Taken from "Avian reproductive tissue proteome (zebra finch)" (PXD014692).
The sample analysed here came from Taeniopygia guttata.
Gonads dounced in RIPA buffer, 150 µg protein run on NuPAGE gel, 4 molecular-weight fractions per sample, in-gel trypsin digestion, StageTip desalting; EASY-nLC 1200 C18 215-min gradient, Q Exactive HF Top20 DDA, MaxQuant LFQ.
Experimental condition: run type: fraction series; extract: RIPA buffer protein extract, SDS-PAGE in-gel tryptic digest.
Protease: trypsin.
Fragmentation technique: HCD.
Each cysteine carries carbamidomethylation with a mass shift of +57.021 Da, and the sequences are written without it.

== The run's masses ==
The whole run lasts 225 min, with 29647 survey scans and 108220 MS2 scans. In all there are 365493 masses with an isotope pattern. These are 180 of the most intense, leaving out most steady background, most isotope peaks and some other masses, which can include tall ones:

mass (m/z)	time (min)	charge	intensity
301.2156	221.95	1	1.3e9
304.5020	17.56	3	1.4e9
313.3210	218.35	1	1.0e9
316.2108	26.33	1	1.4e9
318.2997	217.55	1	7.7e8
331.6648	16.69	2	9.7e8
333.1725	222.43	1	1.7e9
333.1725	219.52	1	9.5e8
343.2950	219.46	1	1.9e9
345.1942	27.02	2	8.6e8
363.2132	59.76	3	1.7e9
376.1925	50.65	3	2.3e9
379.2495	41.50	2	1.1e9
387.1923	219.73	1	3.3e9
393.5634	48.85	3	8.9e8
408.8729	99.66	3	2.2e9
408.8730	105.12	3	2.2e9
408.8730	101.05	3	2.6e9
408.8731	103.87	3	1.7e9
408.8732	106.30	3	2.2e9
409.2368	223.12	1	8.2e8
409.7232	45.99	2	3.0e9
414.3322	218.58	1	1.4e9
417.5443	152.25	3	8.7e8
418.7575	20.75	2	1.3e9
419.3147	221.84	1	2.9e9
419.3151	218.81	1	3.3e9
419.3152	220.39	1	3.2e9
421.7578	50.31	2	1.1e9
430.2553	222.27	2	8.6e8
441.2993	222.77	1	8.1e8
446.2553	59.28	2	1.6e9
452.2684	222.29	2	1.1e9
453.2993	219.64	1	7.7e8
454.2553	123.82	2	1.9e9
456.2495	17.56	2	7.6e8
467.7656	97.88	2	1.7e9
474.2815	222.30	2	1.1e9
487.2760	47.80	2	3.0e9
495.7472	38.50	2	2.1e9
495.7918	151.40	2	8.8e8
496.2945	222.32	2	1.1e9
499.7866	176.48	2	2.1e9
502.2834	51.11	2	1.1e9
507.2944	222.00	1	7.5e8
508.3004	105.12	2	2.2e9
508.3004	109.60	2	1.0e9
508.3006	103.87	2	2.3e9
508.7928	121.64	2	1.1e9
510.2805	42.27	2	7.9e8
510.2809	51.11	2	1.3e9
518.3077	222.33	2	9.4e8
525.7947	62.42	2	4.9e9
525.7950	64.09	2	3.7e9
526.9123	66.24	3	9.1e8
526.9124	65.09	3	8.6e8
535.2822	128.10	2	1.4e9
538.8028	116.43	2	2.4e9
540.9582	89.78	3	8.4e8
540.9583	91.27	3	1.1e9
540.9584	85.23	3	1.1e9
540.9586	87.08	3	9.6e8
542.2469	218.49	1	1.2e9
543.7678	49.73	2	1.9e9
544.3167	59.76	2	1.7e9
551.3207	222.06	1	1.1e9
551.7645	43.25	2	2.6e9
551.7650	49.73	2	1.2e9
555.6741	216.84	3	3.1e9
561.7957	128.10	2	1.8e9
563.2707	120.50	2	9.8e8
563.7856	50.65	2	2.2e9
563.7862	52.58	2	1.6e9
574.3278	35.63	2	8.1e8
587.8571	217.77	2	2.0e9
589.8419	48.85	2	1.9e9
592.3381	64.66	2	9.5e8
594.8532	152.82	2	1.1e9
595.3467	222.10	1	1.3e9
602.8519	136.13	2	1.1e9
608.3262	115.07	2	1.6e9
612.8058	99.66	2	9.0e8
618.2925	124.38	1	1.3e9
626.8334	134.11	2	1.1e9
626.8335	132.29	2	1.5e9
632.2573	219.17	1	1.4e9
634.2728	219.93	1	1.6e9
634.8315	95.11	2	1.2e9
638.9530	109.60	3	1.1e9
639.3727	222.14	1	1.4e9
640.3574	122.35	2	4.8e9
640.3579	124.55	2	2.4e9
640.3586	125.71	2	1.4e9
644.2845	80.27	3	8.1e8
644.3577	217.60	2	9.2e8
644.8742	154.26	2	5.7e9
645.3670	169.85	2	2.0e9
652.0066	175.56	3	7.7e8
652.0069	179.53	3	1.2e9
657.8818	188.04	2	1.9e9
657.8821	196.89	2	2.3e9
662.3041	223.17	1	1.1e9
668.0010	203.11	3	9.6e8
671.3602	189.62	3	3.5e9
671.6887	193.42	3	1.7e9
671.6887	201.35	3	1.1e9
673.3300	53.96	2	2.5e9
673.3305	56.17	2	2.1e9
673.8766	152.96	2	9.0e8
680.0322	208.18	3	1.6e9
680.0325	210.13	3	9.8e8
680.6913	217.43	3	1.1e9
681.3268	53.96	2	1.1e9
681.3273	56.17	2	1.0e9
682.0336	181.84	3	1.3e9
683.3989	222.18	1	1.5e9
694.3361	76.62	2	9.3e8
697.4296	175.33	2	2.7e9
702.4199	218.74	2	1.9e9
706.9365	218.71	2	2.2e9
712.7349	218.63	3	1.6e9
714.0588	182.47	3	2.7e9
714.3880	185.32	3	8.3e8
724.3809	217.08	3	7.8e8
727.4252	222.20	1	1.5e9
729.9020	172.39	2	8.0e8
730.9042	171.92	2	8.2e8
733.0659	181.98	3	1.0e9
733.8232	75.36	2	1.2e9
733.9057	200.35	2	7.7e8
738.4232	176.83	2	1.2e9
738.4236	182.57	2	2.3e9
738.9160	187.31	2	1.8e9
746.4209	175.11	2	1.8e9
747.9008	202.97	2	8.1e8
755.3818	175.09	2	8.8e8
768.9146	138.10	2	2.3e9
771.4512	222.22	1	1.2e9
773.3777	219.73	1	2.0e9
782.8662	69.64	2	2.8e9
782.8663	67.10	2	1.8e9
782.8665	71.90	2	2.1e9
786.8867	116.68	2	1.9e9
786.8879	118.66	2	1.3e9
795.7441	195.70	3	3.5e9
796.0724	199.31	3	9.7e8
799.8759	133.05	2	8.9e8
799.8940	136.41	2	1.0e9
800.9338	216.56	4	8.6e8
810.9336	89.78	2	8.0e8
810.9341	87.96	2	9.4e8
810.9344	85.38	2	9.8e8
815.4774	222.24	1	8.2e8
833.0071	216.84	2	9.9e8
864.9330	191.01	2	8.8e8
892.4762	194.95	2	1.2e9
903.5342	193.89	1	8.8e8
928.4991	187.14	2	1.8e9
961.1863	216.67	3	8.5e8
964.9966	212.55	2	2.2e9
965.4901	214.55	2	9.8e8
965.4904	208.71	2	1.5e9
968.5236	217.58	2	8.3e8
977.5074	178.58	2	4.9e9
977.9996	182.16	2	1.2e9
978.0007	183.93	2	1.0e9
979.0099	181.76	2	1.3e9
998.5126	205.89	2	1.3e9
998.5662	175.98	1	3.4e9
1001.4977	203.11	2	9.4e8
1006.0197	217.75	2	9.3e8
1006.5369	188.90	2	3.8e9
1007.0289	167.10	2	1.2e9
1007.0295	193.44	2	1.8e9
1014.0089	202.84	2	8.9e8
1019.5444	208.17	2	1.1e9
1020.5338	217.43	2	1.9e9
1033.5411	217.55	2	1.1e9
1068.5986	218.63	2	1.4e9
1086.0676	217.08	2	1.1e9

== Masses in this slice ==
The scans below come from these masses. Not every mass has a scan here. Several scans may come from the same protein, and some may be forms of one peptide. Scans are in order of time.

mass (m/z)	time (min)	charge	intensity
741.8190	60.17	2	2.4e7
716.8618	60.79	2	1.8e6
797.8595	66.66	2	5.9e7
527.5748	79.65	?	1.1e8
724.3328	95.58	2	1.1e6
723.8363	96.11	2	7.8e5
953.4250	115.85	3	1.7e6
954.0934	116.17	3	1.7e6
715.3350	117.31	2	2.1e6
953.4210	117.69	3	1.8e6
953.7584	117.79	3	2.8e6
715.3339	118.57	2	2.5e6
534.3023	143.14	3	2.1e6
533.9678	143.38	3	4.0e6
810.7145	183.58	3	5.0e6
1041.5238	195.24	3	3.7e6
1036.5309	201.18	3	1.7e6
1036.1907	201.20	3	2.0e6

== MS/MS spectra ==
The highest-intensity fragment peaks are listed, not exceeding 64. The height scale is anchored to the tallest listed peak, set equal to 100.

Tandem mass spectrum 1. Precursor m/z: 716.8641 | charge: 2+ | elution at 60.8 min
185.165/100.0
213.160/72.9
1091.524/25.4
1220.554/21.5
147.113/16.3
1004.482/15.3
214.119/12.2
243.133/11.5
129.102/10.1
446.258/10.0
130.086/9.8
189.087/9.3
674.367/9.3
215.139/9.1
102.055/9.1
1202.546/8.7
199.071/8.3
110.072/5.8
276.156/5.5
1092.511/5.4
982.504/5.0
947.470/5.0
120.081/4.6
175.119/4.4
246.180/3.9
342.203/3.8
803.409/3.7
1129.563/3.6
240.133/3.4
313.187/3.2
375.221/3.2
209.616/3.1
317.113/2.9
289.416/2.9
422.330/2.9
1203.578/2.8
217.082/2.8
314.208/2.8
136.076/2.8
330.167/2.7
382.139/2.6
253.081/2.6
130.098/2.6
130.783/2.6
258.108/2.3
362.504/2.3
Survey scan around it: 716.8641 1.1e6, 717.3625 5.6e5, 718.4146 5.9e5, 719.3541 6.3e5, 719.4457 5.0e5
Possible identities:
  VLESGGSELDAVEK (prob. 0.99)
Protein: N(4)-(Beta-N-acetylglucosaminyl)-L-asparaginase (AGA, H0Z7V0)
Ions assigned:
185.165/100.0 a2
213.160/72.9 b2
1091.524/25.4 y11
1220.554/21.5 y12
147.113/16.3 y1
1004.482/15.3 y10
214.119/12.2 ?
243.133/11.5 internal LE
129.102/10.1 y1-18
446.258/10.0 y4
130.086/9.8 y1-17
189.087/9.3 internal ES-28
674.367/9.3 y6
215.139/9.1 internal LE-28
102.055/9.1 imm(E)
1202.546/8.7 y12-18
199.071/8.3 internal ES-18
110.072/5.8 ?
276.156/5.5 y2
1092.511/5.4 ?
982.504/5.0 ?
947.470/5.0 y9
120.081/4.6 ?
175.119/4.4 ?
246.180/3.9 ?
342.203/3.8 b3
803.409/3.7 y7
1129.563/3.6 ?
240.133/3.4 ?
313.187/3.2 ?
375.221/3.2 y3
209.616/3.1 ?
317.113/2.9 ?
289.416/2.9 ?
422.330/2.9 ?
1203.578/2.8 ?
217.082/2.8 internal ES
314.208/2.8 a3
136.076/2.8 ?
330.167/2.7 internal LES
382.139/2.6 ?
253.081/2.6 ?
130.098/2.6 ?
130.783/2.6 ?
258.108/2.3 ?
362.504/2.3 ?

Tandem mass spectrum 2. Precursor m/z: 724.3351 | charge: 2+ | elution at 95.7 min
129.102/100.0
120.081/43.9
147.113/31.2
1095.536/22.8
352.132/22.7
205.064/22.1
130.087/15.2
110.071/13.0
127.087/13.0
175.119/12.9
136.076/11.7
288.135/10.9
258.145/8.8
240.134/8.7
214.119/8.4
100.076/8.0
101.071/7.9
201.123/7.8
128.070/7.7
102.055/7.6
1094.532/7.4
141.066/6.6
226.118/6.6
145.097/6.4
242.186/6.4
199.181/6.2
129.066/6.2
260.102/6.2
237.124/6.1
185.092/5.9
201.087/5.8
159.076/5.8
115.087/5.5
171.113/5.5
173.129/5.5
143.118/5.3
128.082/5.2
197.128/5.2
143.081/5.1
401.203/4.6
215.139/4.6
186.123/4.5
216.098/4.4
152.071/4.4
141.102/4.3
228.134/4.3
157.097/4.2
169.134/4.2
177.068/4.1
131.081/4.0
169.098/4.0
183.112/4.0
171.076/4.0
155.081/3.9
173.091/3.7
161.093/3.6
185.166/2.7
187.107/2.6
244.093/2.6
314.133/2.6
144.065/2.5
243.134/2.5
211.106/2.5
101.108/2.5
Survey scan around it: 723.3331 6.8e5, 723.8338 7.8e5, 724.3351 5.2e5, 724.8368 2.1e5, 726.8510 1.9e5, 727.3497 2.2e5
Possible identities:
  M[Oxidation]GFPYEDLTTQK via the M+2 peak (prob. 0.25)
  anything else (prob. 0.75)
Protein: N(4)-(Beta-N-acetylglucosaminyl)-L-asparaginase (AGA, H0Z7V0), if the peptide is right
Ions assigned:
129.102/100.0 y1-18
120.081/43.9 imm(F)
147.113/31.2 y1
1095.536/22.8 y9 isotope
352.132/22.7 b3
205.064/22.1 b2
130.087/15.2 y1-17
110.071/13.0 ?
127.087/13.0 ?
175.119/12.9 ?
136.076/11.7 imm(Y)
288.135/10.9 b3-64
258.145/8.8 y2-17
240.134/8.7 ?
214.119/8.4 ?
100.076/8.0 ?
101.071/7.9 imm(Q)
201.123/7.8 ?
128.070/7.7 ?
102.055/7.6 imm(E)
1094.532/7.4 y9
141.066/6.6 b2-64
226.118/6.6 ?
145.097/6.4 ?
242.186/6.4 ?
199.181/6.2 ?
129.066/6.2 ?
260.102/6.2 ?
237.124/6.1 ?
185.092/5.9 ?
201.087/5.8 ?
159.076/5.8 ?
115.087/5.5 ?
171.113/5.5 ?
173.129/5.5 ?
143.118/5.3 ?
128.082/5.2 ?
197.128/5.2 ?
143.081/5.1 ?
401.203/4.6 ?
215.139/4.6 ?
186.123/4.5 ?
216.098/4.4 ?
152.071/4.4 ?
141.102/4.3 ?
228.134/4.3 ?
157.097/4.2 ?
169.134/4.2 ?
177.068/4.1 a2
131.081/4.0 ?
169.098/4.0 ?
183.112/4.0 ?
171.076/4.0 ?
155.081/3.9 ?
173.091/3.7 ?
161.093/3.6 ?
185.166/2.7 ?
187.107/2.6 ?
244.093/2.6 ?
314.133/2.6 ?
144.065/2.5 ?
243.134/2.5 ?
211.106/2.5 ?
101.108/2.5 imm(K)

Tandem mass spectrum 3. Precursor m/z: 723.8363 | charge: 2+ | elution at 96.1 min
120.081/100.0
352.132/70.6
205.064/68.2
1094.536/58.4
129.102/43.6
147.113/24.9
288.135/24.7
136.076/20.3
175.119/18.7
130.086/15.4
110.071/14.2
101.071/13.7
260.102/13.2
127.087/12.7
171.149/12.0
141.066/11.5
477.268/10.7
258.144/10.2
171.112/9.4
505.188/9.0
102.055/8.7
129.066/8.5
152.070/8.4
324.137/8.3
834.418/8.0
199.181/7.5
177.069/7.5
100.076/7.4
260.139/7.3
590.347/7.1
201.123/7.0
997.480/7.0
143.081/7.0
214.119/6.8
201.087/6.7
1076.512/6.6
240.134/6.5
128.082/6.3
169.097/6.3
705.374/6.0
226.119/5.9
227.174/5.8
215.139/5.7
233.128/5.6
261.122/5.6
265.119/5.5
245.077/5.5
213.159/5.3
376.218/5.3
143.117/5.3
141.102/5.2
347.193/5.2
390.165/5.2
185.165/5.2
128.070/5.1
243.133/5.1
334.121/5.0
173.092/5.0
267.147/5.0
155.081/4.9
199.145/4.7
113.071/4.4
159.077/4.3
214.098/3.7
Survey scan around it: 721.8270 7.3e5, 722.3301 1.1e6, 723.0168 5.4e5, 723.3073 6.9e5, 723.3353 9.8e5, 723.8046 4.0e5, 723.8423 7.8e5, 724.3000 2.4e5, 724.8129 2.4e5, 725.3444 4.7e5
Possible identities:
  M[Oxidation]GFPYEDLTTQK via the M+1 peak (prob. 0.99)
Protein: N(4)-(Beta-N-acetylglucosaminyl)-L-asparaginase (AGA, H0Z7V0)
Ions assigned:
120.081/100.0 imm(F)
352.132/70.6 b3
205.064/68.2 b2
1094.536/58.4 y9
129.102/43.6 y1-18
147.113/24.9 y1
288.135/24.7 b3-64
136.076/20.3 imm(Y)
175.119/18.7 ?
130.086/15.4 y1-17
110.071/14.2 ?
101.071/13.7 imm(Q)
260.102/13.2 ?
127.087/12.7 ?
171.149/12.0 ?
141.066/11.5 b2-64
477.268/10.7 y4
258.144/10.2 y2-17
171.112/9.4 ?
505.188/9.0 internal PYED
102.055/8.7 imm(E)
129.066/8.5 ?
152.070/8.4 ?
324.137/8.3 a3
834.418/8.0 y7
199.181/7.5 ?
177.069/7.5 a2
100.076/7.4 ?
260.139/7.3 ?
590.347/7.1 y5
201.123/7.0 ?
997.480/7.0 y8
143.081/7.0 ?
214.119/6.8 ?
201.087/6.7 ?
1076.512/6.6 y9-18
240.134/6.5 ?
128.082/6.3 ?
169.097/6.3 ?
705.374/6.0 y6
226.119/5.9 ?
227.174/5.8 ?
215.139/5.7 internal LT
233.128/5.6 internal PY-28
261.122/5.6 internal PY
265.119/5.5 ?
245.077/5.5 internal ED
213.159/5.3 ?
376.218/5.3 y3
143.117/5.3 ?
141.102/5.2 ?
347.193/5.2 ?
390.165/5.2 internal PYE
185.165/5.2 ?
128.070/5.1 ?
243.133/5.1 ?
334.121/5.0 b3-18
173.092/5.0 ?
267.147/5.0 ?
155.081/4.9 ?
199.145/4.7 ?
113.071/4.4 ?
159.077/4.3 ?
214.098/3.7 ?

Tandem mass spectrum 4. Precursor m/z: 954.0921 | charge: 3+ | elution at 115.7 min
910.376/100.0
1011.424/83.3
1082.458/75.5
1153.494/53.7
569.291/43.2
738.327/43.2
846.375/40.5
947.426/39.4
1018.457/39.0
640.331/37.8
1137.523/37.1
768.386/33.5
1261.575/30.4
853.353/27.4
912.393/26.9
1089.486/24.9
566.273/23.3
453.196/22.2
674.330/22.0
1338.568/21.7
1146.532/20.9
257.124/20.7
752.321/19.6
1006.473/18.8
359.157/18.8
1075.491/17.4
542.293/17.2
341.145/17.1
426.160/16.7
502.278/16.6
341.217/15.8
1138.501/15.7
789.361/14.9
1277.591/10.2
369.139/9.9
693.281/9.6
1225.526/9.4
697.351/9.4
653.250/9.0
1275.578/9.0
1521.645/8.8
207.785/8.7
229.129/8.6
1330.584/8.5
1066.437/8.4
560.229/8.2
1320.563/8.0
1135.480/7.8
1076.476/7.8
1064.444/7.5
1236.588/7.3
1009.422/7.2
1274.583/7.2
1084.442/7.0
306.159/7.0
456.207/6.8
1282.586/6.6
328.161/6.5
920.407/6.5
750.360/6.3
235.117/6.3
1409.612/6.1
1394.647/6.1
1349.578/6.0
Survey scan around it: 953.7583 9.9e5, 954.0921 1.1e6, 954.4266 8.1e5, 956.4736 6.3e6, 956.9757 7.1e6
Possible identities:
  VGDSPIAGAGSYADSTAGGAAATGDGDIM[Oxidation]MR via the M+2 peak (prob. 0.90)
  VGDSPIAGAGSYADSTAGGAAATGDGDIMM[Oxidation]R via the M+2 peak (prob. 0.10)
Protein: N(4)-(Beta-N-acetylglucosaminyl)-L-asparaginase (AGA, H0Z7V0)
Ions assigned under the best match:
910.376/100.0 y8
1011.424/83.3 y9
1082.458/75.5 y10
1153.494/53.7 y11
569.291/43.2 b6
738.327/43.2 y6
846.375/40.5 y8-64
947.426/39.4 p-18^3
1018.457/39.0 y10-64
640.331/37.8 b7
1137.523/37.1 ?
768.386/33.5 b9
1261.575/30.4 b14
853.353/27.4 y7
912.393/26.9 ?
1089.486/24.9 ?
566.273/23.3 y4
453.196/22.2 y3
674.330/22.0 y6-64
1338.568/21.7 y14
1146.532/20.9 b13
257.124/20.7 internal AGAG
752.321/19.6 ?
1006.473/18.8 ?
359.157/18.8 b4
1075.491/17.4 b12
542.293/17.2 ?
341.145/17.1 b4-18
426.160/16.7 ?
502.278/16.6 y4-64
341.217/15.8 ?
1138.501/15.7 ?
789.361/14.9 ?
1277.591/10.2 ?
369.139/9.9 ?
693.281/9.6 ?
1225.526/9.4 ?
697.351/9.4 b8
653.250/9.0 ?
1275.578/9.0 y14-64 isotope
1521.645/8.8 ?
207.785/8.7 ?
229.129/8.6 ?
1330.584/8.5 b15-18
1066.437/8.4 ?
560.229/8.2 ?
1320.563/8.0 y14-18
1135.480/7.8 y11-18
1076.476/7.8 ?
1064.444/7.5 y10-18
1236.588/7.3 ?
1009.422/7.2 ?
1274.583/7.2 y14-64
1084.442/7.0 ?
306.159/7.0 y2
456.207/6.8 b5
1282.586/6.6 ?
328.161/6.5 ?
920.407/6.5 ?
750.360/6.3 ?
235.117/6.3 ?
1409.612/6.1 y15
1394.647/6.1 ?
1349.578/6.0 ?

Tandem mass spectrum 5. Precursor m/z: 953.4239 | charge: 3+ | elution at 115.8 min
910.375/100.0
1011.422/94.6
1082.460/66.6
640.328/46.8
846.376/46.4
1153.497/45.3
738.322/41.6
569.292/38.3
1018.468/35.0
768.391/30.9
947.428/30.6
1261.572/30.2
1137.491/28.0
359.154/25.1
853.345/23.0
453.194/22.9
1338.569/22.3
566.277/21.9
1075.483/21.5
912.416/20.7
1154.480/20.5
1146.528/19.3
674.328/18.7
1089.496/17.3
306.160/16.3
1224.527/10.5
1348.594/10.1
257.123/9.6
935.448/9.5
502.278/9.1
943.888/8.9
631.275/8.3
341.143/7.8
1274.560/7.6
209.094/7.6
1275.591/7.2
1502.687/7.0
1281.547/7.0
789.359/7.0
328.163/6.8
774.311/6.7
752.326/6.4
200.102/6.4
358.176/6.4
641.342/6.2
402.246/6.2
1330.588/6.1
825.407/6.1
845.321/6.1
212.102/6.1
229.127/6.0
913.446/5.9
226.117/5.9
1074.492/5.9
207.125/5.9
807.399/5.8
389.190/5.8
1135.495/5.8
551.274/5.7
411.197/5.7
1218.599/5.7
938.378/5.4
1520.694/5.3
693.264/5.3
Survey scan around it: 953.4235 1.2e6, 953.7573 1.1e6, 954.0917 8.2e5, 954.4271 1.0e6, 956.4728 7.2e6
Possible identities:
  VGDSPIAGAGSYADSTAGGAAATGDGDIM[Oxidation]MR (prob. 0.90)
  VGDSPIAGAGSYADSTAGGAAATGDGDIMM[Oxidation]R (prob. 0.05)
Protein: N(4)-(Beta-N-acetylglucosaminyl)-L-asparaginase (AGA, H0Z7V0)
Ions assigned under the best match:
910.375/100.0 y8
1011.422/94.6 y9
1082.460/66.6 y10
640.328/46.8 b7
846.376/46.4 y8-64
1153.497/45.3 y11
738.322/41.6 y6
569.292/38.3 b6
1018.468/35.0 ?
768.391/30.9 b9
947.428/30.6 p-18^3
1261.572/30.2 b14
1137.491/28.0 ?
359.154/25.1 b4
853.345/23.0 y7
453.194/22.9 y3
1338.569/22.3 y14
566.277/21.9 y4
1075.483/21.5 ?
912.416/20.7 ?
1154.480/20.5 ?
1146.528/19.3 b13
674.328/18.7 y6-64
1089.496/17.3 y11-64
306.160/16.3 y2
1224.527/10.5 y12
1348.594/10.1 b15
257.123/9.6 internal AGAG
935.448/9.5 ?
502.278/9.1 y4-64
943.888/8.9 ?
631.275/8.3 ?
341.143/7.8 b4-18
1274.560/7.6 ?
209.094/7.6 ?
1275.591/7.2 ?
1502.687/7.0 b17-18
1281.547/7.0 y13
789.359/7.0 y7-64
328.163/6.8 ?
774.311/6.7 ?
752.326/6.4 ?
200.102/6.4 internal AGA
358.176/6.4 ?
641.342/6.2 ?
402.246/6.2 ?
1330.588/6.1 b15-18
825.407/6.1 b10
845.321/6.1 ?
212.102/6.1 ?
229.127/6.0 ?
913.446/5.9 ?
226.117/5.9 ?
1074.492/5.9 ?
207.125/5.9 ?
807.399/5.8 b10-18
389.190/5.8 ?
1135.495/5.8 y11-18
551.274/5.7 b6-18
411.197/5.7 ?
1218.599/5.7 ?
938.378/5.4 ?
1520.694/5.3 b17
693.264/5.3 ?

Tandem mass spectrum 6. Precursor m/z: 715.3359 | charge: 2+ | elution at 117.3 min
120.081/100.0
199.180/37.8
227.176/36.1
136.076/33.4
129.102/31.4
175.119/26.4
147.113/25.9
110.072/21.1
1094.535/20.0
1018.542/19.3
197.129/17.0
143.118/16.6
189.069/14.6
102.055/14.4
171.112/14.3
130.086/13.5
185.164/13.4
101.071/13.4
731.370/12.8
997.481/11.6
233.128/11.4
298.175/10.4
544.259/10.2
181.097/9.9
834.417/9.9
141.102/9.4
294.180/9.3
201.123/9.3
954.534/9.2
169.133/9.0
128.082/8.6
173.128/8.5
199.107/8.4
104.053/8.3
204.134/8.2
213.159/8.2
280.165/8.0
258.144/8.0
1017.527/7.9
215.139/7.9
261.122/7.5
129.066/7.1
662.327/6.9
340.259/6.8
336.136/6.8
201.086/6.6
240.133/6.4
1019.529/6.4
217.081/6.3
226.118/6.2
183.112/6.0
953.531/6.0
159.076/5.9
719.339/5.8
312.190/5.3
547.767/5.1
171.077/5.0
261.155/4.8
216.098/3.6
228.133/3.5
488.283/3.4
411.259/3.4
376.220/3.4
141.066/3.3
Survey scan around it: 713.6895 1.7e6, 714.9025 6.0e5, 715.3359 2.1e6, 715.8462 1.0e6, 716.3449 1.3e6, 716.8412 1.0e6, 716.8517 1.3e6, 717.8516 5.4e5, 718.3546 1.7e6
Possible identities:
  MGFPYEDLTTQK (prob. 0.99)
Protein: N(4)-(Beta-N-acetylglucosaminyl)-L-asparaginase (AGA, H0Z7V0)
Ions assigned:
120.081/100.0 imm(F)
199.180/37.8 ?
227.176/36.1 ?
136.076/33.4 imm(Y)
129.102/31.4 y1-18
175.119/26.4 ?
147.113/25.9 y1
110.072/21.1 ?
1094.535/20.0 y9
1018.542/19.3 ?
197.129/17.0 ?
143.118/16.6 ?
189.069/14.6 b2
102.055/14.4 imm(E)
171.112/14.3 ?
130.086/13.5 y1-17
185.164/13.4 ?
101.071/13.4 imm(Q)
731.370/12.8 ?
997.481/11.6 y8
233.128/11.4 ?
298.175/10.4 ?
544.259/10.2 ?
181.097/9.9 ?
834.417/9.9 y7
141.102/9.4 ?
294.180/9.3 ?
201.123/9.3 ?
954.534/9.2 ?
169.133/9.0 ?
128.082/8.6 ?
173.128/8.5 ?
199.107/8.4 ?
104.053/8.3 imm(M)
204.134/8.2 ?
213.159/8.2 ?
280.165/8.0 ?
258.144/8.0 y2-17
1017.527/7.9 ?
215.139/7.9 ?
261.122/7.5 ?
129.066/7.1 ?
662.327/6.9 ?
340.259/6.8 ?
336.136/6.8 b3
201.086/6.6 ?
240.133/6.4 ?
1019.529/6.4 ?
217.081/6.3 ?
226.118/6.2 ?
183.112/6.0 ?
953.531/6.0 ?
159.076/5.9 ?
719.339/5.8 ?
312.190/5.3 ?
547.767/5.1 y9^2
171.077/5.0 ?
261.155/4.8 ?
216.098/3.6 ?
228.133/3.5 ?
488.283/3.4 ?
411.259/3.4 ?
376.220/3.4 y3
141.066/3.3 ?
Likely interfering peptide: VPTLPVVSM[Oxidation]NIGGK (2+, m/z 714.40): b2 (197.129) | y2 (204.134) | y3 (261.155) | b3 (298.175) | b4 (411.259) | y5 (488.283)

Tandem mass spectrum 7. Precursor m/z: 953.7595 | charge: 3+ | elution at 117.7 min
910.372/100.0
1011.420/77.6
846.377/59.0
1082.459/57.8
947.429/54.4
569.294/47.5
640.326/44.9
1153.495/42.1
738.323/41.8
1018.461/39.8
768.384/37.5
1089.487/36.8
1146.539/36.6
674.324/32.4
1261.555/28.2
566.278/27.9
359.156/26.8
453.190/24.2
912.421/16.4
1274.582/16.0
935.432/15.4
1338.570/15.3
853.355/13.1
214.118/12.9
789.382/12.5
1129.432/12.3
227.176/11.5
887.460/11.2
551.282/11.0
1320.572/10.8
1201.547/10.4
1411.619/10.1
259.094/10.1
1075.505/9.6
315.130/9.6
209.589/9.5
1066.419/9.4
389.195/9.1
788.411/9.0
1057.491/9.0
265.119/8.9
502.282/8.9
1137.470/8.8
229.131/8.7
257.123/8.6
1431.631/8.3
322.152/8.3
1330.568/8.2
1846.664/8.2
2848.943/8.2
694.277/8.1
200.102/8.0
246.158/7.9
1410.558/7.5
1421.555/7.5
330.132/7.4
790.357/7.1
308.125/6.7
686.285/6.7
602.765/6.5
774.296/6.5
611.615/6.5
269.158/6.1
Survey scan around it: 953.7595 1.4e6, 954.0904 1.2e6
Possible identities:
  VGDSPIAGAGSYADSTAGGAAATGDGDIMM[Oxidation]R via the M+1 peak (prob. 0.85)
  VGDSPIAGAGSYADSTAGGAAATGDGDIM[Oxidation]MR via the M+1 peak (prob. 0.10)
Protein: N(4)-(Beta-N-acetylglucosaminyl)-L-asparaginase (AGA, H0Z7V0)
Ions assigned under the best match:
910.372/100.0 y8
1011.420/77.6 y9
846.377/59.0 y8-64
1082.459/57.8 y10
947.429/54.4 p-18^3
569.294/47.5 b6
640.326/44.9 b7
1153.495/42.1 y11
738.323/41.8 y6
1018.461/39.8 y10-64
768.384/37.5 b9
1089.487/36.8 ?
1146.539/36.6 b13
674.324/32.4 y6-64
1261.555/28.2 b14
566.278/27.9 y4
359.156/26.8 b4
453.190/24.2 y3
912.421/16.4 ?
1274.582/16.0 y14-64
935.432/15.4 ?
1338.570/15.3 y14
853.355/13.1 y7
214.118/12.9 internal AAA
789.382/12.5 ?
1129.432/12.3 ?
227.176/11.5 ?
887.460/11.2 ?
551.282/11.0 b6-18
1320.572/10.8 y14-18
1201.547/10.4 ?
1411.619/10.1 ?
259.094/10.1 ?
1075.505/9.6 b12
315.130/9.6 ?
209.589/9.5 ?
1066.419/9.4 ?
389.195/9.1 y3-64
788.411/9.0 ?
1057.491/9.0 b12-18
265.119/8.9 ?
502.282/8.9 y4-64
1137.470/8.8 ?
229.131/8.7 ?
257.123/8.6 internal AGAG
1431.631/8.3 b16-18
322.152/8.3 y2
1330.568/8.2 b15-18
1846.664/8.2 ?
2848.943/8.2 ?
694.277/8.1 ?
200.102/8.0 internal AGA
246.158/7.9 ?
1410.558/7.5 ?
1421.555/7.5 ?
330.132/7.4 ?
790.357/7.1 ?
308.125/6.7 internal GSY
686.285/6.7 ?
602.765/6.5 ?
774.296/6.5 ?
611.615/6.5 ?
269.158/6.1 ?

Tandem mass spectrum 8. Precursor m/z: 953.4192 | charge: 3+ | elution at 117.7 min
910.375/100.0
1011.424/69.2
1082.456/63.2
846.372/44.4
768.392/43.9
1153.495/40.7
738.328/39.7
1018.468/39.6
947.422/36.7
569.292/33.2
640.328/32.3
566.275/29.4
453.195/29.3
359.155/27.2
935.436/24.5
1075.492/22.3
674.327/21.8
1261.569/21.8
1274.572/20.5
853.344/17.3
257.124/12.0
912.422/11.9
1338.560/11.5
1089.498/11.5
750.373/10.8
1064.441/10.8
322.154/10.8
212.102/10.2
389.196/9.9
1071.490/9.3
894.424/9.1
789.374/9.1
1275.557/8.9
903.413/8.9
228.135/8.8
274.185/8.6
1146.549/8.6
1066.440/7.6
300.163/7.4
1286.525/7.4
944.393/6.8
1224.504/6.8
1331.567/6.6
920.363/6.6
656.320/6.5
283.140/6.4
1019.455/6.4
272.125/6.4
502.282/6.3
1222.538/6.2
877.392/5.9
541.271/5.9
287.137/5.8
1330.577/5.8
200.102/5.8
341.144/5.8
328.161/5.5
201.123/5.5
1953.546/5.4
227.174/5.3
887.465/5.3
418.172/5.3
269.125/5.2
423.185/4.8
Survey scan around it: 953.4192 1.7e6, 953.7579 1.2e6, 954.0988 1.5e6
Same precursor as scan 5, but 2 min later. A modification may sit on another residue here, which would move the fragments between the two sites. The peaks in common include that scan's y4, y6, y7, y8, y9, y10, y11 and y14.
Possible identities:
  VGDSPIAGAGSYADSTAGGAAATGDGDIMM[Oxidation]R (prob. 0.90)
  VGDSPIAGAGSYADSTAGGAAATGDGDIM[Oxidation]MR (prob. 0.05)
Protein: N(4)-(Beta-N-acetylglucosaminyl)-L-asparaginase (AGA, H0Z7V0)
Ions assigned under the best match:
910.375/100.0 y8
1011.424/69.2 y9
1082.456/63.2 y10
846.372/44.4 y8-64
768.392/43.9 b9
1153.495/40.7 y11
738.328/39.7 y6
1018.468/39.6 y10-64
947.422/36.7 p-18^3
569.292/33.2 b6
640.328/32.3 b7
566.275/29.4 y4
453.195/29.3 y3
359.155/27.2 b4
935.436/24.5 ?
1075.492/22.3 b12
674.327/21.8 y6-64
1261.569/21.8 b14
1274.572/20.5 y14-64
853.344/17.3 y7
257.124/12.0 internal AGAG
912.422/11.9 ?
1338.560/11.5 y14
1089.498/11.5 y11-64
750.373/10.8 b9-18
1064.441/10.8 y10-18
322.154/10.8 y2
212.102/10.2 ?
389.196/9.9 y3-64
1071.490/9.3 ?
894.424/9.1 b11-18
789.374/9.1 ?
1275.557/8.9 ?
903.413/8.9 ?
228.135/8.8 ?
274.185/8.6 ?
1146.549/8.6 b13
1066.440/7.6 ?
300.163/7.4 ?
1286.525/7.4 ?
944.393/6.8 ?
1224.504/6.8 ?
1331.567/6.6 ?
920.363/6.6 ?
656.320/6.5 ?
283.140/6.4 ?
1019.455/6.4 ?
272.125/6.4 b3
502.282/6.3 y4-64
1222.538/6.2 ?
877.392/5.9 ?
541.271/5.9 ?
287.137/5.8 internal TAGG
1330.577/5.8 b15-18
200.102/5.8 internal AGA
341.144/5.8 b4-18
328.161/5.5 ?
201.123/5.5 ?
1953.546/5.4 ?
227.174/5.3 ?
887.465/5.3 ?
418.172/5.3 y7-18^2
269.125/5.2 ?
423.185/4.8 ?

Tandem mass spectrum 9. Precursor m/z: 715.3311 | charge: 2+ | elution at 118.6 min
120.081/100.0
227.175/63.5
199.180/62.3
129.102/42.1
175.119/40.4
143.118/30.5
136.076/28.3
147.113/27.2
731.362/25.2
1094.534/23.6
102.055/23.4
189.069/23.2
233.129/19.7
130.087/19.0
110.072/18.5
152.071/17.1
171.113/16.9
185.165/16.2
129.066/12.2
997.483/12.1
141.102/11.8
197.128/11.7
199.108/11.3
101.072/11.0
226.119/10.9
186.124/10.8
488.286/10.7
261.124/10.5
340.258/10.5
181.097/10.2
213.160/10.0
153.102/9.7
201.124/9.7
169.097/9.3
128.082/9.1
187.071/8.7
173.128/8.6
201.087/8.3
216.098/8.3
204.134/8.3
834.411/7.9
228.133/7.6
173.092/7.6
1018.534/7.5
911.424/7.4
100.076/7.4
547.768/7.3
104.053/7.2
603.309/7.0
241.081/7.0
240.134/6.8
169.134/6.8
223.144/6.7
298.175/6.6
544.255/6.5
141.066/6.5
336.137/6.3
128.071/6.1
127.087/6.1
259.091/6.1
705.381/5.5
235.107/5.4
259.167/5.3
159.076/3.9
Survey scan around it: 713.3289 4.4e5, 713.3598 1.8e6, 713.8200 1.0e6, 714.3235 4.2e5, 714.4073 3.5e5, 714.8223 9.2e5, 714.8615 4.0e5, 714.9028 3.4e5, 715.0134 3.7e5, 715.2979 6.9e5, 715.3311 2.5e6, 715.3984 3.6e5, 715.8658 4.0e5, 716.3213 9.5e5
The same precursor as scan 6. Recurring here: that scan's b2, b3, y1, y7, y8, y9 and y9^2.
Possible identities:
  MGFPYEDLTTQK (prob. 0.90)
Protein: N(4)-(Beta-N-acetylglucosaminyl)-L-asparaginase (AGA, H0Z7V0)
Ions assigned:
120.081/100.0 imm(F)
227.175/63.5 ?
199.180/62.3 ?
129.102/42.1 y1-18
175.119/40.4 ?
143.118/30.5 ?
136.076/28.3 imm(Y)
147.113/27.2 y1
731.362/25.2 ?
1094.534/23.6 y9
102.055/23.4 imm(E)
189.069/23.2 b2
233.129/19.7 ?
130.087/19.0 y1-17
110.072/18.5 ?
152.071/17.1 ?
171.113/16.9 ?
185.165/16.2 ?
129.066/12.2 ?
997.483/12.1 y8
141.102/11.8 ?
197.128/11.7 ?
199.108/11.3 ?
101.072/11.0 imm(Q)
226.119/10.9 ?
186.124/10.8 ?
488.286/10.7 ?
261.124/10.5 ?
340.258/10.5 ?
181.097/10.2 ?
213.160/10.0 ?
153.102/9.7 ?
201.124/9.7 ?
169.097/9.3 ?
128.082/9.1 ?
187.071/8.7 ?
173.128/8.6 ?
201.087/8.3 ?
216.098/8.3 ?
204.134/8.3 ?
834.411/7.9 y7
228.133/7.6 ?
173.092/7.6 ?
1018.534/7.5 ?
911.424/7.4 ?
100.076/7.4 ?
547.768/7.3 y9^2
104.053/7.2 imm(M)
603.309/7.0 ?
241.081/7.0 ?
240.134/6.8 ?
169.134/6.8 ?
223.144/6.7 ?
298.175/6.6 ?
544.255/6.5 ?
141.066/6.5 ?
336.137/6.3 b3
128.071/6.1 ?
127.087/6.1 ?
259.091/6.1 ?
705.381/5.5 y6
235.107/5.4 ?
259.167/5.3 ?
159.076/3.9 ?

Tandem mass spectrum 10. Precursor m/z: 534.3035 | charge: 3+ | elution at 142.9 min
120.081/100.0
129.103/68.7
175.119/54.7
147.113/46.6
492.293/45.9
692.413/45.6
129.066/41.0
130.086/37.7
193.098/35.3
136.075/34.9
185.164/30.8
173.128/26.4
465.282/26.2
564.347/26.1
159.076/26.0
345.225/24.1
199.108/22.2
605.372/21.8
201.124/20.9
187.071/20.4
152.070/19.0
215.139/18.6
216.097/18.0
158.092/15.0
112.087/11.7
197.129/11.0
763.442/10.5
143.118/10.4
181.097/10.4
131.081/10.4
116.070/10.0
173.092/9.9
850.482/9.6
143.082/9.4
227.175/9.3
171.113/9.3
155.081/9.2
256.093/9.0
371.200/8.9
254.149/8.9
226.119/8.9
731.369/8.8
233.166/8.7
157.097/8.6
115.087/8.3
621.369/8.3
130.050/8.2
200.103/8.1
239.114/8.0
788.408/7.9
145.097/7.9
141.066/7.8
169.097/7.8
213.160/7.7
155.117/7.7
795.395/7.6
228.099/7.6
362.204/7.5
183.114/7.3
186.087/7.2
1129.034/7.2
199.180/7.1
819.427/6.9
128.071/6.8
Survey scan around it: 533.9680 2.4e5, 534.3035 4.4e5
Possible identities:
  HTLLVGESASLFAVR via the M+1 peak (prob. 0.99)
Protein: N(4)-(Beta-N-acetylglucosaminyl)-L-asparaginase (AGA, H0Z7V0)
Ions assigned:
120.081/100.0 imm(F)
129.103/68.7 ?
175.119/54.7 y1
147.113/46.6 ?
492.293/45.9 y4
692.413/45.6 y6
129.066/41.0 ?
130.086/37.7 ?
193.098/35.3 ?
136.075/34.9 ?
185.164/30.8 ?
173.128/26.4 ?
465.282/26.2 b4
564.347/26.1 b5
159.076/26.0 ?
345.225/24.1 y3
199.108/22.2 ?
605.372/21.8 y5
201.124/20.9 ?
187.071/20.4 ?
152.070/19.0 ?
215.139/18.6 ?
216.097/18.0 ?
158.092/15.0 y1-17
112.087/11.7 imm(R-17)
197.129/11.0 ?
763.442/10.5 y7
143.118/10.4 ?
181.097/10.4 ?
131.081/10.4 ?
116.070/10.0 ?
173.092/9.9 ?
850.482/9.6 y8
143.082/9.4 ?
227.175/9.3 ?
171.113/9.3 ?
155.081/9.2 ?
256.093/9.0 ?
371.200/8.9 ?
254.149/8.9 ?
226.119/8.9 ?
731.369/8.8 ?
233.166/8.7 ?
157.097/8.6 ?
115.087/8.3 ?
621.369/8.3 b6
130.050/8.2 ?
200.103/8.1 ?
239.114/8.0 b2
788.408/7.9 ?
145.097/7.9 ?
141.066/7.8 ?
169.097/7.8 ?
213.160/7.7 ?
155.117/7.7 ?
795.395/7.6 ?
228.099/7.6 ?
362.204/7.5 ?
183.114/7.3 ?
186.087/7.2 ?
1129.034/7.2 ?
199.180/7.1 ?
819.427/6.9 b8-18
128.071/6.8 ?

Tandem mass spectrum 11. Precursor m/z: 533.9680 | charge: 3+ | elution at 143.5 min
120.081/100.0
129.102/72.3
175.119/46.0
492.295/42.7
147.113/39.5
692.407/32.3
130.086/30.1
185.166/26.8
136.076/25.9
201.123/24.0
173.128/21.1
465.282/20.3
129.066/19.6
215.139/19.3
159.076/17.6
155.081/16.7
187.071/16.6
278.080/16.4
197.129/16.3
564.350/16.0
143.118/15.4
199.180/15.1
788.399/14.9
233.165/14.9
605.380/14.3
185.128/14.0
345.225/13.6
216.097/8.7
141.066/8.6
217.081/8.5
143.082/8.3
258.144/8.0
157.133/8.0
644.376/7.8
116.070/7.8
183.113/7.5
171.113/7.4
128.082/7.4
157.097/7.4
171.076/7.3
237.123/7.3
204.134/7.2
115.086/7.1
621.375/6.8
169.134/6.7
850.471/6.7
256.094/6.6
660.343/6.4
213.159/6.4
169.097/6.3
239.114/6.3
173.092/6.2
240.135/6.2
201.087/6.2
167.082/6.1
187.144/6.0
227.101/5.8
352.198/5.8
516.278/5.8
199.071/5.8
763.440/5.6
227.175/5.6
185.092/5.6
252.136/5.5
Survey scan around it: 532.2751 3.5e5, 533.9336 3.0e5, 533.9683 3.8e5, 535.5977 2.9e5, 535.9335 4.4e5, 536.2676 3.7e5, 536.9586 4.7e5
Possible identities:
  HTLLVGESASLFAVR (prob. 0.99)
Protein: N(4)-(Beta-N-acetylglucosaminyl)-L-asparaginase (AGA, H0Z7V0)
Ions assigned:
120.081/100.0 imm(F)
129.102/72.3 ?
175.119/46.0 y1
492.295/42.7 y4
147.113/39.5 ?
692.407/32.3 y6
130.086/30.1 ?
185.166/26.8 ?
136.076/25.9 ?
201.123/24.0 ?
173.128/21.1 ?
465.282/20.3 b4
129.066/19.6 ?
215.139/19.3 ?
159.076/17.6 ?
155.081/16.7 ?
187.071/16.6 ?
278.080/16.4 ?
197.129/16.3 ?
564.350/16.0 b5
143.118/15.4 ?
199.180/15.1 ?
788.399/14.9 ?
233.165/14.9 ?
605.380/14.3 y5
185.128/14.0 ?
345.225/13.6 y3
216.097/8.7 ?
141.066/8.6 ?
217.081/8.5 ?
143.082/8.3 ?
258.144/8.0 ?
157.133/8.0 ?
644.376/7.8 ?
116.070/7.8 ?
183.113/7.5 ?
171.113/7.4 ?
128.082/7.4 ?
157.097/7.4 ?
171.076/7.3 ?
237.123/7.3 ?
204.134/7.2 ?
115.086/7.1 ?
621.375/6.8 b6
169.134/6.7 ?
850.471/6.7 y8
256.094/6.6 ?
660.343/6.4 ?
213.159/6.4 ?
169.097/6.3 ?
239.114/6.3 b2
173.092/6.2 ?
240.135/6.2 ?
201.087/6.2 ?
167.082/6.1 ?
187.144/6.0 ?
227.101/5.8 ?
352.198/5.8 b3
516.278/5.8 ?
199.071/5.8 ?
763.440/5.6 y7
227.175/5.6 ?
185.092/5.6 ?
252.136/5.5 ?

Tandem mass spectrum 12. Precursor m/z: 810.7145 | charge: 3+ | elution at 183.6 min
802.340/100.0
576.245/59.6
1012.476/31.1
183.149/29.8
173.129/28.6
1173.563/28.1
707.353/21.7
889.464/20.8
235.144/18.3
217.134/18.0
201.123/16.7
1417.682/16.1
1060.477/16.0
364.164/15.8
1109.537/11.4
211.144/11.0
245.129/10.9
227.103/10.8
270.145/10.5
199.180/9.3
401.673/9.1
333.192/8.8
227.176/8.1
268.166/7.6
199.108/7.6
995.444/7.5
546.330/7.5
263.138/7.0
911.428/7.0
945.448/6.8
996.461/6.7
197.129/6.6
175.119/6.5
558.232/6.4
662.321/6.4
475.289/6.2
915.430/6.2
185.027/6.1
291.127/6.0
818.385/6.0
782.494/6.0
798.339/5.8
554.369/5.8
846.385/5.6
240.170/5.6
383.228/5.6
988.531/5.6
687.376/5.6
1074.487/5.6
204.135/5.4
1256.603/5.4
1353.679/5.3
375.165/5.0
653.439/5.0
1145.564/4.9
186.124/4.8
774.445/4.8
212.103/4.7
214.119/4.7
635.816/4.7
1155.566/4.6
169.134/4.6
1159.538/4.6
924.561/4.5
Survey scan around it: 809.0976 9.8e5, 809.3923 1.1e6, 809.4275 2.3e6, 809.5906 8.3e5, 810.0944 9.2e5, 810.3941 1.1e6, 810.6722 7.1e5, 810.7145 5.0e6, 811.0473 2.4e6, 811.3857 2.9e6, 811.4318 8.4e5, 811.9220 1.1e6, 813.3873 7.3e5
Possible identities:
  SLSLYSEWLNQNCQPNYWK (prob. 0.60)
  anything else (prob. 0.40)
Protein: N(4)-(Beta-N-acetylglucosaminyl)-L-asparaginase (AGA, H0Z7V0), if the peptide is right
Ions assigned:
802.340/100.0 ?
576.245/59.6 ?
1012.476/31.1 ?
183.149/29.8 ?
173.129/28.6 a2
1173.563/28.1 ?
707.353/21.7 y5
889.464/20.8 ?
235.144/18.3 ?
217.134/18.0 ?
201.123/16.7 b2
1417.682/16.1 b12-18
1060.477/16.0 ?
364.164/15.8 ?
1109.537/11.4 ?
211.144/11.0 ?
245.129/10.9 ?
227.103/10.8 ?
270.145/10.5 b3-18
199.180/9.3 ?
401.673/9.1 ?
333.192/8.8 y2
227.176/8.1 ?
268.166/7.6 ?
199.108/7.6 ?
995.444/7.5 y7
546.330/7.5 ?
263.138/7.0 ?
911.428/7.0 ?
945.448/6.8 ?
996.461/6.7 ?
197.129/6.6 ?
175.119/6.5 ?
558.232/6.4 ?
662.321/6.4 ?
475.289/6.2 ?
915.430/6.2 ?
185.027/6.1 ?
291.127/6.0 ?
818.385/6.0 y6-17
782.494/6.0 ?
798.339/5.8 ?
554.369/5.8 ?
846.385/5.6 ?
240.170/5.6 ?
383.228/5.6 b4-18
988.531/5.6 ?
687.376/5.6 ?
1074.487/5.6 ?
204.135/5.4 ?
1256.603/5.4 ?
1353.679/5.3 ?
375.165/5.0 ?
653.439/5.0 ?
1145.564/4.9 ?
186.124/4.8 ?
774.445/4.8 ?
212.103/4.7 ?
214.119/4.7 ?
635.816/4.7 ?
1155.566/4.6 ?
169.134/4.6 ?
1159.538/4.6 ?
924.561/4.5 ?
Likely interfering peptide: VYGEM[Oxidation]LHVDIPFPIPEPDGCK (3+, m/z 810.39): b2 (263.138) | y3 (364.164) | y5 (576.245) | y7 (802.340) | b7 (846.385) | y8 (915.430) | b8 (945.448) | y9 (1012.476) | b9 (1060.477) | y10 (1159.538) | b10 (1173.563) | y11 (1256.603)

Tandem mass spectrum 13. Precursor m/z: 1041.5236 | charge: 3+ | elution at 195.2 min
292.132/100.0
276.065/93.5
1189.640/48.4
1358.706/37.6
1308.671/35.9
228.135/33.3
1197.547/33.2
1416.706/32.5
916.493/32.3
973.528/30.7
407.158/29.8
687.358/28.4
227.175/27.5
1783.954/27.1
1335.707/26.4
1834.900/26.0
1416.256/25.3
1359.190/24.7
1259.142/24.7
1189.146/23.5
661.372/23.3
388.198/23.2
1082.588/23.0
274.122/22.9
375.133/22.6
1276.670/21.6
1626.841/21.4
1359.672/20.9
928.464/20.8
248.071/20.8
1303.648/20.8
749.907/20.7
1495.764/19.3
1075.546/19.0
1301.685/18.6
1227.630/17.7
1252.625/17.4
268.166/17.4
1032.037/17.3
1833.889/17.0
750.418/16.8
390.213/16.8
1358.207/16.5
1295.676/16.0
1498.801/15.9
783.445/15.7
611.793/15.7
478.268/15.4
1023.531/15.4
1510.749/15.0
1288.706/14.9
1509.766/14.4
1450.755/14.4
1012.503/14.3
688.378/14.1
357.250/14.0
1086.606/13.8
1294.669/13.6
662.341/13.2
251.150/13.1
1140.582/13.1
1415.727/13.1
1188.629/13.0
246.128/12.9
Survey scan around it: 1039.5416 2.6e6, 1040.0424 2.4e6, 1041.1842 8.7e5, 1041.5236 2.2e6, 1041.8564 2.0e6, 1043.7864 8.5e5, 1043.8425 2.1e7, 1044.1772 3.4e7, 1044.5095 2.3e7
Possible identities:
  IPGFTQFHFM[Oxidation]VSSPLLSRPTEQVVDCI via the M+1 peak (prob. 0.90)
Protein: N(4)-(Beta-N-acetylglucosaminyl)-L-asparaginase (AGA, H0Z7V0)
Ions assigned:
292.132/100.0 y2
276.065/93.5 ?
1189.640/48.4 ?
1358.706/37.6 b24^2 isotope
1308.671/35.9 b23^2
228.135/33.3 ?
1197.547/33.2 ?
1416.706/32.5 y12
916.493/32.3 ?
973.528/30.7 ?
407.158/29.8 y3
687.358/28.4 ?
227.175/27.5 ?
1783.954/27.1 ?
1335.707/26.4 ?
1834.900/26.0 ?
1416.256/25.3 ?
1359.190/24.7 ?
1259.142/24.7 b22^2
1189.146/23.5 ?
661.372/23.3 ?
388.198/23.2 ?
1082.588/23.0 ?
274.122/22.9 y2-18
375.133/22.6 internal VDC
1276.670/21.6 ?
1626.841/21.4 y14
1359.672/20.9 ?
928.464/20.8 b8
248.071/20.8 ?
1303.648/20.8 y11
749.907/20.7 ?
1495.764/19.3 ?
1075.546/19.0 b9
1301.685/18.6 ?
1227.630/17.7 ?
1252.625/17.4 ?
268.166/17.4 b3
1032.037/17.3 ?
1833.889/17.0 ?
750.418/16.8 ?
390.213/16.8 ?
1358.207/16.5 b24^2
1295.676/16.0 ?
1498.801/15.9 ?
783.445/15.7 ?
611.793/15.7 b10^2
478.268/15.4 ?
1023.531/15.4 ?
1510.749/15.0 ?
1288.706/14.9 ?
1509.766/14.4 ?
1450.755/14.4 ?
1012.503/14.3 ?
688.378/14.1 ?
357.250/14.0 ?
1086.606/13.8 ?
1294.669/13.6 ?
662.341/13.2 ?
251.150/13.1 ?
1140.582/13.1 ?
1415.727/13.1 b25^2
1188.629/13.0 ?
246.128/12.9 ?

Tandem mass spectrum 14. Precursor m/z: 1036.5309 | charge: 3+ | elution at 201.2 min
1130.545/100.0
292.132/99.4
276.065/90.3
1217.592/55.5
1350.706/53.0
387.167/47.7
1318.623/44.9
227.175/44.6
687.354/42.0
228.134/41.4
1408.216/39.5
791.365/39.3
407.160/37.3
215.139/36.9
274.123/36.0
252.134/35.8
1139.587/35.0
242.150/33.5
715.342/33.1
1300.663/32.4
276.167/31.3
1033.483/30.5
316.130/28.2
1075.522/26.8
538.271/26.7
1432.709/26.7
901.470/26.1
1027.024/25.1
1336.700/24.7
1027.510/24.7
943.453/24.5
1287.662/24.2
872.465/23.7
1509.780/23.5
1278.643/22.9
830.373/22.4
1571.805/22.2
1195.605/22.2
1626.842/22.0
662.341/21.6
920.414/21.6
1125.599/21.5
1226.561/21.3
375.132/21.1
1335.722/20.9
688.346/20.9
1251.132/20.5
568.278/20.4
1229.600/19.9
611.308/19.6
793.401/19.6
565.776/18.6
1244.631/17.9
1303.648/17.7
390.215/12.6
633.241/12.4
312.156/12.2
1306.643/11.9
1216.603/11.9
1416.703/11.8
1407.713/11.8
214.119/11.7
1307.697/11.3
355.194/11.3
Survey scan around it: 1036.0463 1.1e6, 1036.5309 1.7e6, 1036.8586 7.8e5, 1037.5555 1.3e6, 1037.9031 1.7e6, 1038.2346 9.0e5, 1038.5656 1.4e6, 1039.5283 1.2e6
Possible identities:
  IPGFTQFHFMVSSPLLSRPTEQVVDCI via the M+2 peak (prob. 0.90)
Protein: N(4)-(Beta-N-acetylglucosaminyl)-L-asparaginase (AGA, H0Z7V0)
Ions assigned:
1130.545/100.0 ?
292.132/99.4 y2
276.065/90.3 ?
1217.592/55.5 ?
1350.706/53.0 ?
387.167/47.7 ?
1318.623/44.9 ?
227.175/44.6 ?
687.354/42.0 ?
228.134/41.4 ?
1408.216/39.5 b25^2 isotope
791.365/39.3 ?
407.160/37.3 y3
215.139/36.9 ?
274.123/36.0 y2-18
252.134/35.8 ?
1139.587/35.0 ?
242.150/33.5 ?
715.342/33.1 y6-18
1300.663/32.4 b23^2
276.167/31.3 ?
1033.483/30.5 ?
316.130/28.2 ?
1075.522/26.8 b9
538.271/26.7 b9^2
1432.709/26.7 ?
901.470/26.1 ?
1027.024/25.1 ?
1336.700/24.7 ?
1027.510/24.7 ?
943.453/24.5 ?
1287.662/24.2 ?
872.465/23.7 ?
1509.780/23.5 ?
1278.643/22.9 ?
830.373/22.4 ?
1571.805/22.2 ?
1195.605/22.2 ?
1626.842/22.0 y14
662.341/21.6 ?
920.414/21.6 ?
1125.599/21.5 ?
1226.561/21.3 ?
375.132/21.1 ?
1335.722/20.9 ?
688.346/20.9 ?
1251.132/20.5 b22^2
568.278/20.4 ?
1229.600/19.9 ?
611.308/19.6 ?
793.401/19.6 ?
565.776/18.6 ?
1244.631/17.9 ?
1303.648/17.7 y11
390.215/12.6 ?
633.241/12.4 ?
312.156/12.2 ?
1306.643/11.9 ?
1216.603/11.9 y10
1416.703/11.8 y12
1407.713/11.8 b25^2
214.119/11.7 ?
1307.697/11.3 ?
355.194/11.3 ?

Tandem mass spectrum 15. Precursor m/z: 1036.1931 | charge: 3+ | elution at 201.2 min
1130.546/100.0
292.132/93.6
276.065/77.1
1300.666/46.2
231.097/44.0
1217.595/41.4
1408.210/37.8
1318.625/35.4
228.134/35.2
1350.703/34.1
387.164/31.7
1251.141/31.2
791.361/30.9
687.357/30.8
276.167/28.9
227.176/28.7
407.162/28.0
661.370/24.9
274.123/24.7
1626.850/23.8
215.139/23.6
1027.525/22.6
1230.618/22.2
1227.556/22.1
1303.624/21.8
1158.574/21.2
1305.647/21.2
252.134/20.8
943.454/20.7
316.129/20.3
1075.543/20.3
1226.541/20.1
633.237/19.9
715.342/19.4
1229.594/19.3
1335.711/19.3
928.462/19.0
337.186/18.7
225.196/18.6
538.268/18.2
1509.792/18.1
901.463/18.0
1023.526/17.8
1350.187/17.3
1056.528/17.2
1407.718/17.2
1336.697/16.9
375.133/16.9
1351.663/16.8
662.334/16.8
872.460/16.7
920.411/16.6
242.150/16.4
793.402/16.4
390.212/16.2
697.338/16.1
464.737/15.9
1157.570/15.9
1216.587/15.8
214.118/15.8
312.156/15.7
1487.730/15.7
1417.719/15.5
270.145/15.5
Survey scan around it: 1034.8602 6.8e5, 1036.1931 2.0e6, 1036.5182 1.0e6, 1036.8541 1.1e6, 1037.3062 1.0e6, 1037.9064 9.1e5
Possible identities:
  IPGFTQFHFMVSSPLLSRPTEQVVDCI via the M+1 peak (prob. 0.90)
Protein: N(4)-(Beta-N-acetylglucosaminyl)-L-asparaginase (AGA, H0Z7V0)
Ions assigned:
1130.546/100.0 ?
292.132/93.6 y2
276.065/77.1 ?
1300.666/46.2 b23^2
231.097/44.0 ?
1217.595/41.4 y10 isotope
1408.210/37.8 b25^2 isotope
1318.625/35.4 ?
228.134/35.2 ?
1350.703/34.1 ?
387.164/31.7 ?
1251.141/31.2 b22^2
791.361/30.9 ?
687.357/30.8 ?
276.167/28.9 ?
227.176/28.7 ?
407.162/28.0 y3
661.370/24.9 ?
274.123/24.7 y2-18
1626.850/23.8 y14
215.139/23.6 ?
1027.525/22.6 ?
1230.618/22.2 ?
1227.556/22.1 ?
1303.624/21.8 y11
1158.574/21.2 ?
1305.647/21.2 b11
252.134/20.8 ?
943.454/20.7 ?
316.129/20.3 ?
1075.543/20.3 b9
1226.541/20.1 ?
633.237/19.9 ?
715.342/19.4 y6-18
1229.594/19.3 ?
1335.711/19.3 ?
928.462/19.0 b8
337.186/18.7 ?
225.196/18.6 ?
538.268/18.2 b9^2
1509.792/18.1 ?
901.463/18.0 ?
1023.526/17.8 b18^2
1350.187/17.3 b24^2
1056.528/17.2 ?
1407.718/17.2 b25^2
1336.697/16.9 ?
375.133/16.9 internal VDC
1351.663/16.8 ?
662.334/16.8 ?
872.460/16.7 ?
920.411/16.6 ?
242.150/16.4 ?
793.402/16.4 ?
390.212/16.2 ?
697.338/16.1 ?
464.737/15.9 b8^2
1157.570/15.9 ?
1216.587/15.8 y10
214.118/15.8 ?
312.156/15.7 ?
1487.730/15.7 b26^2
1417.719/15.5 ?
270.145/15.5 ?

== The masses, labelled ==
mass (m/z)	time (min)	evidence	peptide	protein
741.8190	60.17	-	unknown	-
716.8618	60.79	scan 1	VLESGGSELDAVEK	AGA
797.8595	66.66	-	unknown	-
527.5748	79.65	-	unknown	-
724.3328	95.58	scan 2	M[Oxidation]GFPYEDLTTQK via the M+2 peak (only a guess)	AGA, if the peptide is right
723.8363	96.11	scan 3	M[Oxidation]GFPYEDLTTQK via the M+1 peak	AGA
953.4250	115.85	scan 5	VGDSPIAGAGSYADSTAGGAAATGDGDIM[Oxidation]MR (site uncertain)	AGA
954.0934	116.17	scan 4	VGDSPIAGAGSYADSTAGGAAATGDGDIM[Oxidation]MR via the M+2 peak (site uncertain)	AGA
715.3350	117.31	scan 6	MGFPYEDLTTQK	AGA
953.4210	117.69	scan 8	VGDSPIAGAGSYADSTAGGAAATGDGDIMM[Oxidation]R (site uncertain)	AGA
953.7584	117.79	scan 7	VGDSPIAGAGSYADSTAGGAAATGDGDIMM[Oxidation]R via the M+1 peak (site uncertain)	AGA
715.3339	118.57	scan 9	MGFPYEDLTTQK	AGA
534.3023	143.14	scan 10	HTLLVGESASLFAVR via the M+1 peak	AGA
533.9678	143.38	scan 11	HTLLVGESASLFAVR	AGA
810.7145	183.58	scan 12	SLSLYSEWLNQNCQPNYWK (uncertain)	AGA, if the peptide is right
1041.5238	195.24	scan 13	IPGFTQFHFM[Oxidation]VSSPLLSRPTEQVVDCI via the M+1 peak	AGA
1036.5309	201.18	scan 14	IPGFTQFHFMVSSPLLSRPTEQVVDCI via the M+2 peak	AGA
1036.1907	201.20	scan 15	IPGFTQFHFMVSSPLLSRPTEQVVDCI via the M+1 peak	AGA

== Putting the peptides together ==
- Scans 1, 3, 4, 5, 6, 7, 8, 9, 10, 11, 13, 14 and 15: 5 peptides of N(4)-(Beta-N-acetylglucosaminyl)-L-asparaginase (AGA, H0Z7V0). These scans cover residues 52-65, 130-156, 241-271 and 326-352 of its 352 residues. Scans 2 and 12 may belong here too.